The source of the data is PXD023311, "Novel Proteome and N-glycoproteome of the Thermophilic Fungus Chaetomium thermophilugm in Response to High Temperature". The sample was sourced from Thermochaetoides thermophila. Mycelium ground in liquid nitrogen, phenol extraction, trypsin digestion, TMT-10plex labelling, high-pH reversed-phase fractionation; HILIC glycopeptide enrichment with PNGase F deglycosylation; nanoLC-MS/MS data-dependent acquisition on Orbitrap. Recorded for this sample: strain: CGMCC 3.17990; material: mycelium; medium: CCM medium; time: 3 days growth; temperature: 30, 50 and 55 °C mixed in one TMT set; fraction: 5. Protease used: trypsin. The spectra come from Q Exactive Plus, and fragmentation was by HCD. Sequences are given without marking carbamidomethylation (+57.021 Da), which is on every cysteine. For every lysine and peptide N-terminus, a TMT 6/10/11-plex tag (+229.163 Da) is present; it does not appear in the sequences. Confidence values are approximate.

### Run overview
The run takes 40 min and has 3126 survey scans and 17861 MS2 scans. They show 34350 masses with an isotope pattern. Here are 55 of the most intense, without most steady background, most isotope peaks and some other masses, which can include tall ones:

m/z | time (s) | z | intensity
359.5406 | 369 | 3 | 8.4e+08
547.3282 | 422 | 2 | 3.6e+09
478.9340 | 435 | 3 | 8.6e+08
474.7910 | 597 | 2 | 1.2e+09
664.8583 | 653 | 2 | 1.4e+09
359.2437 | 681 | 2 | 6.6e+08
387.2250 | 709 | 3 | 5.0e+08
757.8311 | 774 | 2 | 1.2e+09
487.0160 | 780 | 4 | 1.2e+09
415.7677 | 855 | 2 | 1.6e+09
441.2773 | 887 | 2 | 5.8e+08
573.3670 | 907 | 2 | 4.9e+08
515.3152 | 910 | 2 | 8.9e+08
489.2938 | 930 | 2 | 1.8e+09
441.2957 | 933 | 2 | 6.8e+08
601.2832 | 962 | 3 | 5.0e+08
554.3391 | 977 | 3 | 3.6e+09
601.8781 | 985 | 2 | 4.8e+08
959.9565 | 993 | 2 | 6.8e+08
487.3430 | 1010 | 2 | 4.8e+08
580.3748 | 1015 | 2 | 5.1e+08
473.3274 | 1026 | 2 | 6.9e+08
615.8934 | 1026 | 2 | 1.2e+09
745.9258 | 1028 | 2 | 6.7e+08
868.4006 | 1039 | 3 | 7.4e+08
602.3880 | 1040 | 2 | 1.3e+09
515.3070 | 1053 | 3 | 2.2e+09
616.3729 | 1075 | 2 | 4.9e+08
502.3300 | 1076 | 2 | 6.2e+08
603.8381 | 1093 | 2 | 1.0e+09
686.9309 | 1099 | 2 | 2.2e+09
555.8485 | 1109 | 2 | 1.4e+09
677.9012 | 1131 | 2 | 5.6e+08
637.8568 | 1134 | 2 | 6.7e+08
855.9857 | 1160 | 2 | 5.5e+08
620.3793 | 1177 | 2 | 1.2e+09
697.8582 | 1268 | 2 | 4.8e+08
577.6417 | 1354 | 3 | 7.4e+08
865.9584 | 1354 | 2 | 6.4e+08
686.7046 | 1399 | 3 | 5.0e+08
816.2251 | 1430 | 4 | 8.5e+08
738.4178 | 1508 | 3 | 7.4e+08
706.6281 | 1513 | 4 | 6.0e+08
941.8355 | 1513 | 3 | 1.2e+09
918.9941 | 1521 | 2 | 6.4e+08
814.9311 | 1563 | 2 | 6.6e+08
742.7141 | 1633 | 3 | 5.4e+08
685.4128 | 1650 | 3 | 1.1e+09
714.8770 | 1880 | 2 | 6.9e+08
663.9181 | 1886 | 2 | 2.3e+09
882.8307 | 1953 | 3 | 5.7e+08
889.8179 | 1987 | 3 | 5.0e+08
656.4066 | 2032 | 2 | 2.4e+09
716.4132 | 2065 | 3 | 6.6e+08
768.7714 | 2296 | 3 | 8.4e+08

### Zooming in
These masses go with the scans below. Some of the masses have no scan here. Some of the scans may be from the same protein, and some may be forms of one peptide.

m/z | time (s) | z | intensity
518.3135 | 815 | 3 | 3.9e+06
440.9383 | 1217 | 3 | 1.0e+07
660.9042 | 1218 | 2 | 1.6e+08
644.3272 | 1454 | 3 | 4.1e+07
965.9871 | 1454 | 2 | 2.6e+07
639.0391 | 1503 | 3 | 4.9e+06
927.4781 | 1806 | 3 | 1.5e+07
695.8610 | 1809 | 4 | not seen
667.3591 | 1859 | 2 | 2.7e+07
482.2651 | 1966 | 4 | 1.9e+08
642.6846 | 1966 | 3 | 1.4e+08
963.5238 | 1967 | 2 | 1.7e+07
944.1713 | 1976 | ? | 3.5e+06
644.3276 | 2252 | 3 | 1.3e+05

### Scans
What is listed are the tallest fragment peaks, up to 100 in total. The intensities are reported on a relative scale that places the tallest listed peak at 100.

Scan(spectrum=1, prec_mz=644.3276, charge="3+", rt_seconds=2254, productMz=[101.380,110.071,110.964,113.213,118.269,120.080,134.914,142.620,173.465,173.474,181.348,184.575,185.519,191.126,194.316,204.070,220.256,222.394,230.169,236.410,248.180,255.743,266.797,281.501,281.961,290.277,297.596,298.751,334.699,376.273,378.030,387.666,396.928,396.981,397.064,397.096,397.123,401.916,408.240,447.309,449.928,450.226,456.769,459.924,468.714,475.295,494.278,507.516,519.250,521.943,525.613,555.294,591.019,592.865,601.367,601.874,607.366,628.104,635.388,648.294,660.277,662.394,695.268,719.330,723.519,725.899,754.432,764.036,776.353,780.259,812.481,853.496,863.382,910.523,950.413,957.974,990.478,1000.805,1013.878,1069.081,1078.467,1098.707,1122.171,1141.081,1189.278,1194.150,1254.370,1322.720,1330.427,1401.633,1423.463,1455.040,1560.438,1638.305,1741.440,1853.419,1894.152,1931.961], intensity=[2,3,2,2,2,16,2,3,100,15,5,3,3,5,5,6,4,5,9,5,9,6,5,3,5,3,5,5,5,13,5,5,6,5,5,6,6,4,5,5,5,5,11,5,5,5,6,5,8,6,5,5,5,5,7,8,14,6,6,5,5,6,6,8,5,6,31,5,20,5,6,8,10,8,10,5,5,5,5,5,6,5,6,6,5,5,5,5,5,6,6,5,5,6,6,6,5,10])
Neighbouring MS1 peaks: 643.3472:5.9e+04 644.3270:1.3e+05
Sequence: YTLFVGASSGAETENR, probability 99%
From: Acetyl-CoA hydrolase (CTHT_0015140, G0S1X1, Chaetomium thermophilum)
Fragment matches: {"120.080": "immonium F", "230.169": "whole tag", "494.278": "b2", "519.250": "y4", "607.366": "b3", "648.294": "y5", "719.330": "y6", "754.432": "b4", "776.353": "y7", "853.496": "b5", "863.382": "y8", "910.523": "b6", "950.413": "y9", "1078.467": "y11"}

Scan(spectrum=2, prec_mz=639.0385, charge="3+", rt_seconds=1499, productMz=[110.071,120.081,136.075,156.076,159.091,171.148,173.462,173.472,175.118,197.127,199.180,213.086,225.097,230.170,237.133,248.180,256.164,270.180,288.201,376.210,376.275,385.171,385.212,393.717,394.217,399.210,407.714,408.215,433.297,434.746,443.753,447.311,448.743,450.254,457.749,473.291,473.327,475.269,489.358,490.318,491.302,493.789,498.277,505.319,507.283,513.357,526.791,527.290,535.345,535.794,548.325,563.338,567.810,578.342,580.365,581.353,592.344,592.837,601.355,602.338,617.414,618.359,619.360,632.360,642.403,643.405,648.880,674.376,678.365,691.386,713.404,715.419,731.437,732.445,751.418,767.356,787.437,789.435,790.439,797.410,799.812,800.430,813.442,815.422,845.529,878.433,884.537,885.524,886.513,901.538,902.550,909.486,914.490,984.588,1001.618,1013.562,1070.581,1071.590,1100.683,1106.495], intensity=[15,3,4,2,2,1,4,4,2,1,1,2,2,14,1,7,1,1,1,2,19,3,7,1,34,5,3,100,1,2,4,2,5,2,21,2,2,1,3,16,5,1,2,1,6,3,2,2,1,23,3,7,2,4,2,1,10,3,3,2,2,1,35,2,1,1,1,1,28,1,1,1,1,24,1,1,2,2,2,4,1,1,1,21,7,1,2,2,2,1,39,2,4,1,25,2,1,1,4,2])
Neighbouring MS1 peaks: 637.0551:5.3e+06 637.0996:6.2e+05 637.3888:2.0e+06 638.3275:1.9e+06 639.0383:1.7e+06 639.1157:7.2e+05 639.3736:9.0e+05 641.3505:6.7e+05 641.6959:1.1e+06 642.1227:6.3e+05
Sequence: YGLN(deam)HVVGLIENK, probability 99%
From: 60S ribosomal protein L8 (CTHT_0042550, G0SAJ9, Chaetomium thermophilum)
Fragment matches: {"110.071": "immonium H", "136.075": "immonium Y", "230.170": "whole tag", "237.133": "int. HV", "256.164": "int. VVG", "270.180": "int. VGL", "376.275": "y1", "399.210": "b5-H2O++", "408.215": "b5++", "448.743": "b6-H2O++", "450.254": "b2", "457.749": "b6++", "473.291": "y2-NH3", "490.318": "y2", "498.277": "b7-H2O++", "507.283": "b7++", "526.791": "b8-H2O++", "527.290": "b8-H2O++ iso1", "535.345": "a3", "535.794": "b8++", "563.338": "b3", "601.355": "y3-H2O", "602.338": "y3-NH3", "619.360": "y3", "648.880": "b10++", "678.365": "b4", "713.404": "b11++", "715.419": "y4-NH3", "732.445": "y4", "797.410": "b5-H2O", "815.422": "b5", "845.529": "y5", "884.537": "y6-H2O", "885.524": "y6-NH3", "902.550": "y6", "914.490": "b6", "984.588": "y7-NH3", "1001.618": "y7", "1013.562": "b7", "1070.581": "b8", "1071.590": "b8 iso1", "1100.683": "y8"}

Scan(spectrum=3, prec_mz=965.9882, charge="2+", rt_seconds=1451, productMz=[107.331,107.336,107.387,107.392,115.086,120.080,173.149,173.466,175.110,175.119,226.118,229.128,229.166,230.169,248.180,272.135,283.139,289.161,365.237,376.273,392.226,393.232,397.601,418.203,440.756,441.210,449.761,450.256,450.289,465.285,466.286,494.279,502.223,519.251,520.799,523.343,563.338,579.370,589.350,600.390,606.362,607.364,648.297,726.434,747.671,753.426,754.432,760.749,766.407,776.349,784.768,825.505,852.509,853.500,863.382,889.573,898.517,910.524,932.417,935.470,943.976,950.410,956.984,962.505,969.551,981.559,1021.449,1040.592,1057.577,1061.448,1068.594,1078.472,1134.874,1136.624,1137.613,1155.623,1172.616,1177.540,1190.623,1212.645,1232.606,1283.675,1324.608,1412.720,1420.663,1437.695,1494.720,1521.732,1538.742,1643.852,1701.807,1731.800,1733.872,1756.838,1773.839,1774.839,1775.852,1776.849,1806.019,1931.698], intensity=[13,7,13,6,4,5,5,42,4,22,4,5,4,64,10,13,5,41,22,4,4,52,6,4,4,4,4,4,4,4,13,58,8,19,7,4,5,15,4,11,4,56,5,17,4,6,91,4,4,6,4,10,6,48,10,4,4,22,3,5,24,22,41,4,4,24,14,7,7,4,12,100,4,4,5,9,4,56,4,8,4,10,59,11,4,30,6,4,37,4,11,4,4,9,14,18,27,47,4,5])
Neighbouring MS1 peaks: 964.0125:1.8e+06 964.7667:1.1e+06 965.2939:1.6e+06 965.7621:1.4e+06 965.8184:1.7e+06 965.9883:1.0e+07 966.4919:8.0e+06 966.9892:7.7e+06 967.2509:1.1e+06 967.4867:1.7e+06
Same neutral mass as scan 1, in a different charge state, but 13 min earlier. Shared peaks include that scan's b5, b6, y4, y5, y7, y8, y9 and y11.
Sequence: YTLFVGASSGAETENR, probability 99%
From: Acetyl-CoA hydrolase (CTHT_0015140, G0S1X1, Chaetomium thermophilum)
Fragment matches: {"120.080": "immonium F", "175.119": "y1", "230.169": "whole tag", "272.135": "y2-NH3", "289.161": "y2", "365.237": "a1", "393.232": "b1", "418.203": "y3", "466.286": "a2", "494.279": "b2", "502.223": "y4-NH3", "519.251": "y4", "579.370": "a3", "589.350": "b3-H2O", "607.364": "b3", "648.297": "y5", "726.434": "a4", "754.432": "b4", "776.349": "y7", "825.505": "a5", "853.500": "b5", "863.382": "y8", "910.524": "b6", "950.410": "y9", "956.984": "precursor-H2O++", "981.559": "b7", "1021.449": "y10", "1040.592": "a8", "1061.448": "y11-NH3", "1068.594": "b8", "1078.472": "y11", "1137.613": "b9-H2O", "1155.623": "b9", "1177.540": "y12", "1212.645": "b10", "1283.675": "b11", "1324.608": "y13", "1412.720": "b12", "1420.663": "y14-NH3", "1437.695": "y14", "1538.742": "y15"}

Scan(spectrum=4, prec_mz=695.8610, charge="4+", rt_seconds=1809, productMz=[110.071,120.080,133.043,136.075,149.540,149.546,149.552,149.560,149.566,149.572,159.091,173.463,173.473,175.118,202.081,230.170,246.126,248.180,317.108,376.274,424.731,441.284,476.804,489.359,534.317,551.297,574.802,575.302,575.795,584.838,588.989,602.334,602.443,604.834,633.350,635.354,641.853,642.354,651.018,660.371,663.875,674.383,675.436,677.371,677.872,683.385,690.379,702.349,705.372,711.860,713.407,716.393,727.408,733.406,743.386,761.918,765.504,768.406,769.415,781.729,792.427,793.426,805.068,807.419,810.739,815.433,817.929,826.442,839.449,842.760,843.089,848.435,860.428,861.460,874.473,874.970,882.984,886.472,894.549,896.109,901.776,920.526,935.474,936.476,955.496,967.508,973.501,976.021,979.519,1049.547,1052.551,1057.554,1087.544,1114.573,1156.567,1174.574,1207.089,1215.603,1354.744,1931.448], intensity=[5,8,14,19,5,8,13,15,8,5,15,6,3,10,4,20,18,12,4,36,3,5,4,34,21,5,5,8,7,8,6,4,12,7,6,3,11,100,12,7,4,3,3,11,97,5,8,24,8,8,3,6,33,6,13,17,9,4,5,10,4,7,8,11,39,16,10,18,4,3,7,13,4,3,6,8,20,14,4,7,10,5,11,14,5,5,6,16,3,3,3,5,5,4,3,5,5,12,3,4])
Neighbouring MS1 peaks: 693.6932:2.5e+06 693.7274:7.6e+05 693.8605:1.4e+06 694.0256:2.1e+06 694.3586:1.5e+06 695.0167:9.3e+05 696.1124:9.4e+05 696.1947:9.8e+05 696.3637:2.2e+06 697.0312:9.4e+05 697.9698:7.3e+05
Sequence: LEDDIASNSPDLDSNAEYILK, probability 99%
From: Tubulin-specific chaperone A (CTHT_0054210, G0SBN5, Chaetomium thermophilum)
Fragment matches: {"136.075": "immonium Y", "230.170": "whole tag", "376.274": "y1", "489.359": "y2", "602.443": "y3", "702.349": "b4", "765.504": "y4", "815.433": "b5", "886.472": "b6", "894.549": "y5", "955.496": "b7-H2O", "973.501": "b7", "1087.544": "b8", "1156.567": "b9-H2O", "1174.574": "b9"}

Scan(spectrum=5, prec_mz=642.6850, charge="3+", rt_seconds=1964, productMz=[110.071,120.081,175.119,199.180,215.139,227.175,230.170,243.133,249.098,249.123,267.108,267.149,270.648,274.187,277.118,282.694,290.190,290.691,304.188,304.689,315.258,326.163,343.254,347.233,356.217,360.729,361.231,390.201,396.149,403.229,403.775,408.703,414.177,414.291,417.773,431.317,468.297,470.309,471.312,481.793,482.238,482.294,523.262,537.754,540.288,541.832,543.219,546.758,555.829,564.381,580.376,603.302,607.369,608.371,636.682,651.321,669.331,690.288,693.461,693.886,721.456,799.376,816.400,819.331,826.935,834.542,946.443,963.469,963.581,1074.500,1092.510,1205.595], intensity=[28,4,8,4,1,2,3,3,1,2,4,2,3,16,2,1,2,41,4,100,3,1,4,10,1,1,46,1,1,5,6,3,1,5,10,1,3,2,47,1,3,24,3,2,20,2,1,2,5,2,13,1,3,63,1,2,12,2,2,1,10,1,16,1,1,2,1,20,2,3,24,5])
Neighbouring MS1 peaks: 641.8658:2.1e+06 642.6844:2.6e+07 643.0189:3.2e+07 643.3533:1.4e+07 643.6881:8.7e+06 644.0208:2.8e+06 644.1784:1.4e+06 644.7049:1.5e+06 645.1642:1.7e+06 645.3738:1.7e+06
Sequence: IAGHLIEFFEHEVR, probability 99%
From: Acetyl-CoA hydrolase (CTHT_0015140, G0S1X1, Chaetomium thermophilum)
Fragment matches: {"110.071": "immonium H", "120.081": "immonium F", "175.119": "y1", "199.180": "int. LI-CO", "215.139": "int. IE-CO", "227.175": "int. LI", "230.170": "whole tag", "243.133": "int. IE", "249.098": "int. EH-H2O", "249.123": "int. EF-CO", "267.108": "int. EH", "270.648": "y4++", "274.187": "y2", "277.118": "int. EF", "304.689": "b4++", "315.258": "a1", "326.163": "y5-H2O++", "343.254": "b1", "356.217": "int. LIE", "361.231": "b5++", "390.201": "int. IEF", "396.149": "int. EHE", "403.229": "y3", "408.703": "y6++", "414.177": "int. FEH", "414.291": "b2", "417.773": "b6++", "471.312": "b3", "482.238": "y7++", "482.294": "b7++", "523.262": "y4-NH3", "537.754": "y8-H2O++", "540.288": "y4", "543.219": "int. FEHE", "546.758": "y8++", "555.829": "b8++", "580.376": "a4", "603.302": "y9++", "608.371": "b4", "636.682": "precursor-H2O+++", "651.321": "y5-H2O", "669.331": "y5", "693.461": "a5", "693.886": "b10++", "721.456": "b5", "799.376": "y6-NH3", "816.400": "y6", "826.935": "b12++", "834.542": "b6", "946.443": "y7-NH3", "963.469": "y7", "963.581": "b7", "1074.500": "y8-H2O", "1092.510": "y8", "1205.595": "y9"}

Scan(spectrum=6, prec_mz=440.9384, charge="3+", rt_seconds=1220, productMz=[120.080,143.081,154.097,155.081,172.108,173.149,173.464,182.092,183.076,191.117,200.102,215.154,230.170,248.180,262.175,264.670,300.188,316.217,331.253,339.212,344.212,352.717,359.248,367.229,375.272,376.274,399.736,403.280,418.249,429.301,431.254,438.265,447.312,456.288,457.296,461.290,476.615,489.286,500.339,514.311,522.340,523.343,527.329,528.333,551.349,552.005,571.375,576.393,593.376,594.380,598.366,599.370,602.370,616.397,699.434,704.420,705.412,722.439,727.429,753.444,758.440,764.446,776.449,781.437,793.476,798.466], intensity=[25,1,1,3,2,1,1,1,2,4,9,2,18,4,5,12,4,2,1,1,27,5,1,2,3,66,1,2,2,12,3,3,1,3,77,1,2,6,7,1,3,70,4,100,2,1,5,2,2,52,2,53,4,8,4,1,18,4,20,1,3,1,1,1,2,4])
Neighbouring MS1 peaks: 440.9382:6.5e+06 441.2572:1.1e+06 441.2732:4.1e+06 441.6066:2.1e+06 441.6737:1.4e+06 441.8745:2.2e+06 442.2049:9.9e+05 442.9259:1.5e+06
Sequence: NLAAQAFK, probability 99%
From: 60S ribosomal protein L8 (CTHT_0042550, G0SAJ9, Chaetomium thermophilum)
Fragment matches: {"120.080": "immonium F", "143.081": "int. AA", "172.108": "int. AQ-CO", "200.102": "int. AQ", "230.170": "whole tag", "262.175": "y2++", "316.217": "a1", "344.212": "b1", "359.248": "y1-NH3", "376.274": "y1", "429.301": "a2", "457.296": "b2", "500.339": "a3", "523.343": "y2", "528.333": "b3", "571.375": "a4", "594.380": "y3", "599.370": "b4", "699.434": "a5", "705.412": "y4-NH3", "722.439": "y4", "727.429": "b5", "776.449": "y5-NH3", "781.437": "b6-NH3", "793.476": "y5", "798.466": "b6"}

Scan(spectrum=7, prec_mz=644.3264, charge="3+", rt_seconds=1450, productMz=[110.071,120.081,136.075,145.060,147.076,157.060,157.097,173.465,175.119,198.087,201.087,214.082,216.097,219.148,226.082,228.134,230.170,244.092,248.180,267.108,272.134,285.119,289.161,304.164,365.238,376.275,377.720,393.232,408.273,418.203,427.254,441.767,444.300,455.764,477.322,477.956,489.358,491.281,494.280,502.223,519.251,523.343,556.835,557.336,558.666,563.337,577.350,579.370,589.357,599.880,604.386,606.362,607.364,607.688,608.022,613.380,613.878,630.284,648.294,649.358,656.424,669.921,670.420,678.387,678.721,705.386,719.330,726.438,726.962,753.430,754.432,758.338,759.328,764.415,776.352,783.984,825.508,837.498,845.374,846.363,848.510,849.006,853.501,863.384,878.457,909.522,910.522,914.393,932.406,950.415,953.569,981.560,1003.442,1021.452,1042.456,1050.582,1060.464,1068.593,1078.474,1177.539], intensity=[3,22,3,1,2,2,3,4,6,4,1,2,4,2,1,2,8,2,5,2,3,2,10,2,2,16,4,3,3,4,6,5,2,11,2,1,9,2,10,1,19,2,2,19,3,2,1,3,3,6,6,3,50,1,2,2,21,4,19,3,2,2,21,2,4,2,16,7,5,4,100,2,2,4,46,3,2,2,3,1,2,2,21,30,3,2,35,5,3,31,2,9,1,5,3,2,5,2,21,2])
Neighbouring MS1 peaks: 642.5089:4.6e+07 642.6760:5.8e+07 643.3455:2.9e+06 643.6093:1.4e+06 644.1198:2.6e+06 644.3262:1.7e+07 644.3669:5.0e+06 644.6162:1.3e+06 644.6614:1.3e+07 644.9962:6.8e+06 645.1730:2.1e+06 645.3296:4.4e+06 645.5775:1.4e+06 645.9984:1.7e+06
Same precursor as scan 1, but 13 min earlier. The peaks in common include that scan's b6, y4, y5, y6, y7, y8, y9 and y11.
Sequence: YTLFVGASSGAETENR, probability 99%
From: Acetyl-CoA hydrolase (CTHT_0015140, G0S1X1, Chaetomium thermophilum)
Fragment matches: {"120.081": "immonium F", "136.075": "immonium Y", "145.060": "int. SG", "157.097": "int. VG", "175.119": "y1", "198.087": "int. GAS-H2O", "201.087": "int. AE", "216.097": "int. GAS", "226.082": "int. EN-H2O", "228.134": "int. VGA", "230.170": "whole tag", "244.092": "int. EN", "272.134": "y2-NH3", "289.161": "y2", "304.164": "int. FVG", "365.238": "a1", "393.232": "b1", "418.203": "y3", "494.280": "b2", "502.223": "y4-NH3", "519.251": "y4", "579.370": "a3", "589.357": "b3-H2O", "607.364": "b3", "630.284": "y5-H2O", "648.294": "y5", "719.330": "y6", "726.438": "a4", "754.432": "b4", "758.338": "y7-H2O", "759.328": "y7-NH3", "776.352": "y7", "825.508": "a5", "845.374": "y8-H2O", "846.363": "y8-NH3", "853.501": "b5", "863.384": "y8", "910.522": "b6", "932.406": "y9-H2O", "950.415": "y9", "953.569": "a7", "981.560": "b7", "1003.442": "y10-H2O", "1021.452": "y10", "1050.582": "b8-H2O", "1060.464": "y11-H2O", "1068.593": "b8", "1078.474": "y11", "1177.539": "y12"}

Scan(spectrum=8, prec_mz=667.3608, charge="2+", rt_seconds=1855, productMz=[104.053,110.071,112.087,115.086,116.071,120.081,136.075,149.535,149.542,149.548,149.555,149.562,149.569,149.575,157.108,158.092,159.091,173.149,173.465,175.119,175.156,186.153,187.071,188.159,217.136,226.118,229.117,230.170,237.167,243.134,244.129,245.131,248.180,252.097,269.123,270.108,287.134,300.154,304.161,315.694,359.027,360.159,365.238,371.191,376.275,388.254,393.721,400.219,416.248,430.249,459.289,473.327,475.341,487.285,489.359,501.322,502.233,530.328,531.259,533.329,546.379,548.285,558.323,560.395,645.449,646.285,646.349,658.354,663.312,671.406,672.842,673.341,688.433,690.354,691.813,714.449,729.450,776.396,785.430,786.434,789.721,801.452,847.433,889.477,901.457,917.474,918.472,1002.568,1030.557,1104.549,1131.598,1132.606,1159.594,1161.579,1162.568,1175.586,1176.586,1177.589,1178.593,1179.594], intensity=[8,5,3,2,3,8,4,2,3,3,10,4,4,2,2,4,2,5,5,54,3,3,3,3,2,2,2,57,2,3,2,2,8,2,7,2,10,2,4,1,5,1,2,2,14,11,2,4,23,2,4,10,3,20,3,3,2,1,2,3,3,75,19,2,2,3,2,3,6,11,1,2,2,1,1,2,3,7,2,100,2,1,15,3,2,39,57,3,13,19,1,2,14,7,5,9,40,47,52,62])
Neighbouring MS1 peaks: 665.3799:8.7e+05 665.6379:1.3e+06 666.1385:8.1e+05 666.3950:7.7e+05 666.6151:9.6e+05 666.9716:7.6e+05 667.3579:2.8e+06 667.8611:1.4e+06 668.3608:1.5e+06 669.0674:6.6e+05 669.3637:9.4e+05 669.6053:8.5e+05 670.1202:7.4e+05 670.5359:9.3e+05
Sequence: WAALDMIER, probability 99%
From: Acetyl-CoA hydrolase (CTHT_0015140, G0S1X1, Chaetomium thermophilum)
Fragment matches: {"104.053": "immonium M", "112.087": "immonium R-NH3", "157.108": "y1-H2O", "158.092": "y1-NH3", "159.091": "immonium W", "175.119": "y1", "217.136": "int. MI-CO", "229.117": "int. LD", "230.170": "whole tag", "243.134": "int. IE", "245.131": "int. MI", "287.134": "y2-NH3", "300.154": "int. ALD", "304.161": "y2", "360.159": "int. LDM", "371.191": "int. AALD", "388.254": "a1", "400.219": "y3-NH3", "416.248": "b1", "459.289": "a2", "487.285": "b2", "530.328": "a3", "531.259": "y4-NH3", "548.285": "y4", "558.323": "b3", "646.285": "y5-NH3", "658.354": "precursor-H2O++", "663.312": "y5", "671.406": "b4", "776.396": "y6", "786.434": "b5", "847.433": "y7", "889.477": "a6", "917.474": "b6", "918.472": "y8", "1002.568": "a7", "1030.557": "b7", "1131.598": "a8", "1132.606": "a8 iso1", "1159.594": "b8"}

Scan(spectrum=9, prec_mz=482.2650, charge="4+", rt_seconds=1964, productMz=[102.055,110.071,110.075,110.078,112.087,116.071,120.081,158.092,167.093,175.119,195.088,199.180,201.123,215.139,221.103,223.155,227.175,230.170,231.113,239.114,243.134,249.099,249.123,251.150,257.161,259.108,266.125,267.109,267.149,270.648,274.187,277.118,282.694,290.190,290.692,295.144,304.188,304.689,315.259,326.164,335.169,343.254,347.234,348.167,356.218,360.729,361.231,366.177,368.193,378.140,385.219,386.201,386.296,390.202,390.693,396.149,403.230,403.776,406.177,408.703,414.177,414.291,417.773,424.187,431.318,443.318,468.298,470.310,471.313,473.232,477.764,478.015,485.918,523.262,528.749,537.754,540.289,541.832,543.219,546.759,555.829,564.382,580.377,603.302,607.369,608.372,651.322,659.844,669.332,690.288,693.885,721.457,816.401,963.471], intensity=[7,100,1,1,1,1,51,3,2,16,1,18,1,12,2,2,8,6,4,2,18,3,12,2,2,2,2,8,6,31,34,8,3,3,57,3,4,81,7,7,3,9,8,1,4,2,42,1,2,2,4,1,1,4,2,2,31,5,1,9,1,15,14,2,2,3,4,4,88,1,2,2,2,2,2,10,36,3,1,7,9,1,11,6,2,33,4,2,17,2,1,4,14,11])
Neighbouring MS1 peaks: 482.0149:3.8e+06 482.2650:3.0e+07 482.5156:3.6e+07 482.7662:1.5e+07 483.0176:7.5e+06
The same neutral mass as scan 5, at another charge and at about the same time. Shared peaks include scan 5's y4, y4++, y5, y6, y6++, y7, y8++ and y9++.
Sequence: IAGHLIEFFEHEVR, probability 99%
From: Acetyl-CoA hydrolase (CTHT_0015140, G0S1X1, Chaetomium thermophilum)
Fragment matches: {"102.055": "immonium E", "110.071": "immonium H", "112.087": "immonium R-NH3", "120.081": "immonium F", "158.092": "y1-NH3", "167.093": "int. GH-CO", "175.119": "y1", "195.088": "int. GH", "199.180": "int. LI-CO", "215.139": "int. IE-CO", "223.155": "int. HL-CO", "227.175": "int. LI", "230.170": "whole tag", "239.114": "int. EH-CO", "243.134": "int. IE", "249.099": "int. EH-H2O", "249.123": "int. EF-CO", "251.150": "int. HL", "257.161": "y2-NH3", "259.108": "int. EF-H2O", "266.125": "int. AGH", "267.109": "int. EH", "267.149": "int. FF-CO", "270.648": "y4++", "274.187": "y2", "277.118": "int. EF", "295.144": "int. FF", "304.689": "b4++", "315.259": "a1", "326.164": "y5-H2O++", "335.169": "y5++", "343.254": "b1", "348.167": "int. HEV-H2O", "356.218": "int. LIE", "361.231": "b5++", "366.177": "int. HEV", "378.140": "int. EHE-H2O", "385.219": "y3-H2O", "386.201": "y3-NH3", "386.296": "a2", "390.202": "int. IEF", "396.149": "int. EHE", "403.230": "y3", "406.177": "int. EFF-H2O", "408.703": "y6++", "414.177": "int. FEH", "414.291": "b2", "417.773": "b6++", "424.187": "int. EFF", "443.318": "a3", "471.313": "b3", "473.232": "y7-H2O++", "477.764": "precursor-H2O++++", "478.015": "precursor-NH3++++", "485.918": "y11+++", "523.262": "y4-NH3", "537.754": "y8-H2O++", "540.289": "y4", "543.219": "int. FEHE", "546.759": "y8++", "555.829": "b8++", "580.377": "a4", "603.302": "y9++", "608.372": "b4", "651.322": "y5-H2O", "659.844": "y10++", "669.332": "y5", "693.885": "b10++", "721.457": "b5", "816.401": "y6", "963.471": "y7"}

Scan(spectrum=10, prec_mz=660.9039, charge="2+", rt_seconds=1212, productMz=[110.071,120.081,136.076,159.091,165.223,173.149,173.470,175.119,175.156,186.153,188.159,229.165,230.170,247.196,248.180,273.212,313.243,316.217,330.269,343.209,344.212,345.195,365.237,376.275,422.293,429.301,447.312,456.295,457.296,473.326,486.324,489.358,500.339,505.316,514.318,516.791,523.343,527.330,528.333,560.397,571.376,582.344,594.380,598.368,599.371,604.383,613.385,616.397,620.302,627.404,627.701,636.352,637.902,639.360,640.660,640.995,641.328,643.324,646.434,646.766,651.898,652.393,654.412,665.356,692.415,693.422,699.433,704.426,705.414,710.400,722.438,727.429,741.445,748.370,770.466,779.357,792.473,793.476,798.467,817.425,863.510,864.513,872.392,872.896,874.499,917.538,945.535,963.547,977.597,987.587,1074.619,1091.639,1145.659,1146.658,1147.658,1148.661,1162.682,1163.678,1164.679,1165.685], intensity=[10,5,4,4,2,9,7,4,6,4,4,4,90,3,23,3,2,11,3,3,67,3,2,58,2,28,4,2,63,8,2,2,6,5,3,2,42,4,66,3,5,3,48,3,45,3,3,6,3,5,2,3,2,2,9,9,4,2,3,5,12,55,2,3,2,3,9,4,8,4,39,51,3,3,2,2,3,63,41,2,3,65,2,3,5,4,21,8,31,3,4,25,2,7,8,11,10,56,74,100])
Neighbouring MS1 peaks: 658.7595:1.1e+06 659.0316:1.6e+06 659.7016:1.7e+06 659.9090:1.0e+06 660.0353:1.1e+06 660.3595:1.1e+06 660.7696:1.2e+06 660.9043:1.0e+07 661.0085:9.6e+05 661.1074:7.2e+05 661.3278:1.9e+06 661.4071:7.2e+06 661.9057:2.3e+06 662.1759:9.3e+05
The same neutral mass as scan 6, in a different charge state and at about the same time. Shared peaks include that scan's b4, b5, b6, y1, y2, y3, y4 and y5.
Sequence: NLAAQAFK, probability 99%
From: 60S ribosomal protein L8 (CTHT_0042550, G0SAJ9, Chaetomium thermophilum)
Fragment matches: {"120.081": "immonium F", "230.170": "whole tag", "316.217": "a1", "344.212": "b1", "376.275": "y1", "429.301": "a2", "457.296": "b2", "500.339": "a3", "523.343": "y2", "528.333": "b3", "571.376": "a4", "582.344": "b4-NH3", "594.380": "y3", "599.371": "b4", "651.898": "precursor-H2O++", "652.393": "precursor-NH3++", "699.433": "a5", "704.426": "y4-H2O", "705.414": "y4-NH3", "710.400": "b5-NH3", "722.438": "y4", "727.429": "b5", "770.466": "a6", "793.476": "y5", "798.467": "b6", "864.513": "y6", "917.538": "a7", "945.535": "b7", "977.597": "y7"}

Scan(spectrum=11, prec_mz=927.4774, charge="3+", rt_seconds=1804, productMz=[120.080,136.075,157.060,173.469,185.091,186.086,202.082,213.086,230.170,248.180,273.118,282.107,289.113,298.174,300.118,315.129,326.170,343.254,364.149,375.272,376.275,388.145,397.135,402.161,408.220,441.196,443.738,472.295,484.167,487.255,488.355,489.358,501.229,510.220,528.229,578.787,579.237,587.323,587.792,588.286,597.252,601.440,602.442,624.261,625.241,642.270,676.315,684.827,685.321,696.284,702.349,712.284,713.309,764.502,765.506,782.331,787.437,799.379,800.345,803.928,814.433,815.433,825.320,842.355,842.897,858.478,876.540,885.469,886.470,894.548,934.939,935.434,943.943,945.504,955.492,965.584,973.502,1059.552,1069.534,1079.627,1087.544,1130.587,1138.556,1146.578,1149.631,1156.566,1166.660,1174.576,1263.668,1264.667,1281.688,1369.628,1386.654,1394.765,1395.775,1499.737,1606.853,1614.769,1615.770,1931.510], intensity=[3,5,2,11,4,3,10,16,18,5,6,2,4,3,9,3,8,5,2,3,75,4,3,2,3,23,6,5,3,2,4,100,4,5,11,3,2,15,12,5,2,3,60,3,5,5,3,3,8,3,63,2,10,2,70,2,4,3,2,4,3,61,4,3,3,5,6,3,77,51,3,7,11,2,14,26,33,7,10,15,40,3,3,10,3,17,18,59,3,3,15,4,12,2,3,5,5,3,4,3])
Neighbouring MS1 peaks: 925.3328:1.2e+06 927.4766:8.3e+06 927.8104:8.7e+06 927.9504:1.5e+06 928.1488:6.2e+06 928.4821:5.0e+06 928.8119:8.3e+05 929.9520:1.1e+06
The same neutral mass as scan 4, at another charge and at about the same time. Recurring here: scan 4's b7, b8, b9, y1, y2, y3, y4 and y5.
Sequence: LEDDIASNSPDLDSNAEYILK, probability 99%
From: Tubulin-specific chaperone A (CTHT_0054210, G0SBN5, Chaetomium thermophilum)
Fragment matches: {"136.075": "immonium Y", "185.091": "int. SP", "186.086": "int. NA", "202.082": "int. SN", "213.086": "int. PD", "230.170": "whole tag", "273.118": "int. ASN", "282.107": "int. SPD-H2O", "289.113": "int. SNS", "300.118": "int. SPD", "315.129": "int. NAE", "326.170": "int. PDL", "343.254": "b1", "364.149": "int. AEY", "376.275": "y1", "388.145": "int. DSNA", "402.161": "int. SNAE", "441.196": "int. PDLD", "472.295": "b2", "489.358": "y2", "528.229": "int. PDLDS", "587.323": "b3", "602.442": "y3", "642.270": "int. PDLDSN", "702.349": "b4", "765.506": "y4", "787.437": "a5", "803.928": "y12++", "815.433": "b5", "858.478": "a6", "876.540": "y5-H2O", "886.470": "b6", "894.548": "y5", "945.504": "a7", "955.492": "b7-H2O", "965.584": "y6", "973.502": "b7", "1059.552": "a8", "1069.534": "b8-H2O", "1079.627": "y7", "1087.544": "b8", "1146.578": "a9", "1149.631": "y8-NH3", "1156.566": "b9-H2O", "1166.660": "y8", "1174.576": "b9", "1263.668": "y9-H2O", "1264.667": "y9-NH3", "1281.688": "y9", "1369.628": "b11-NH3", "1386.654": "b11", "1394.765": "y10", "1395.775": "y10 iso1", "1499.737": "b12", "1606.853": "y12", "1614.769": "b13", "1615.770": "b13 iso1"}

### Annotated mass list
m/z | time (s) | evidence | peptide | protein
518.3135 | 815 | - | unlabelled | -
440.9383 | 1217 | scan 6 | NLAAQAFK | 60S ribosomal protein L8 (G0SAJ9)
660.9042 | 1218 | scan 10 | NLAAQAFK | 60S ribosomal protein L8 (G0SAJ9)
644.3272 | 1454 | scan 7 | YTLFVGASSGAETENR | Acetyl-CoA hydrolase (G0S1X1)
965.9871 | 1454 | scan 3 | YTLFVGASSGAETENR | Acetyl-CoA hydrolase (G0S1X1)
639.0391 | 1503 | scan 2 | YGLN(deam)HVVGLIENK | 60S ribosomal protein L8 (G0SAJ9)
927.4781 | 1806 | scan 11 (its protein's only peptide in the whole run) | LEDDIASNSPDLDSNAEYILK | Tubulin-specific chaperone A (G0SBN5) (rests on one peptide)
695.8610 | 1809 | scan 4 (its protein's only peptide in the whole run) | LEDDIASNSPDLDSNAEYILK | Tubulin-specific chaperone A (G0SBN5) (rests on one peptide)
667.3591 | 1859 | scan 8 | WAALDMIER | Acetyl-CoA hydrolase (G0S1X1)
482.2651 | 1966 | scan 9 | IAGHLIEFFEHEVR | Acetyl-CoA hydrolase (G0S1X1)
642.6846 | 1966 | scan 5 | IAGHLIEFFEHEVR | Acetyl-CoA hydrolase (G0S1X1)
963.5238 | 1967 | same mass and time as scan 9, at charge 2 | IAGHLIEFFEHEVR | Acetyl-CoA hydrolase (G0S1X1)
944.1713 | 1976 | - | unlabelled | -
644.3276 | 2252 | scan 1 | YTLFVGASSGAETENR | Acetyl-CoA hydrolase (G0S1X1)

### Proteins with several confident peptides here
- Scans 1, 3, 5, 7, 8 and 9: 3 peptides of Acetyl-CoA hydrolase (CTHT_0015140, G0S1X1, Chaetomium thermophilum). These scans cover residues 71-95 and 252-265 of its 1587 residues.
- Scans 2, 6 and 10: 2 peptides of 60S ribosomal protein L8 (CTHT_0042550, G0SAJ9, Chaetomium thermophilum). These scans cover residues 88-95 and 137-149 of its 262 residues.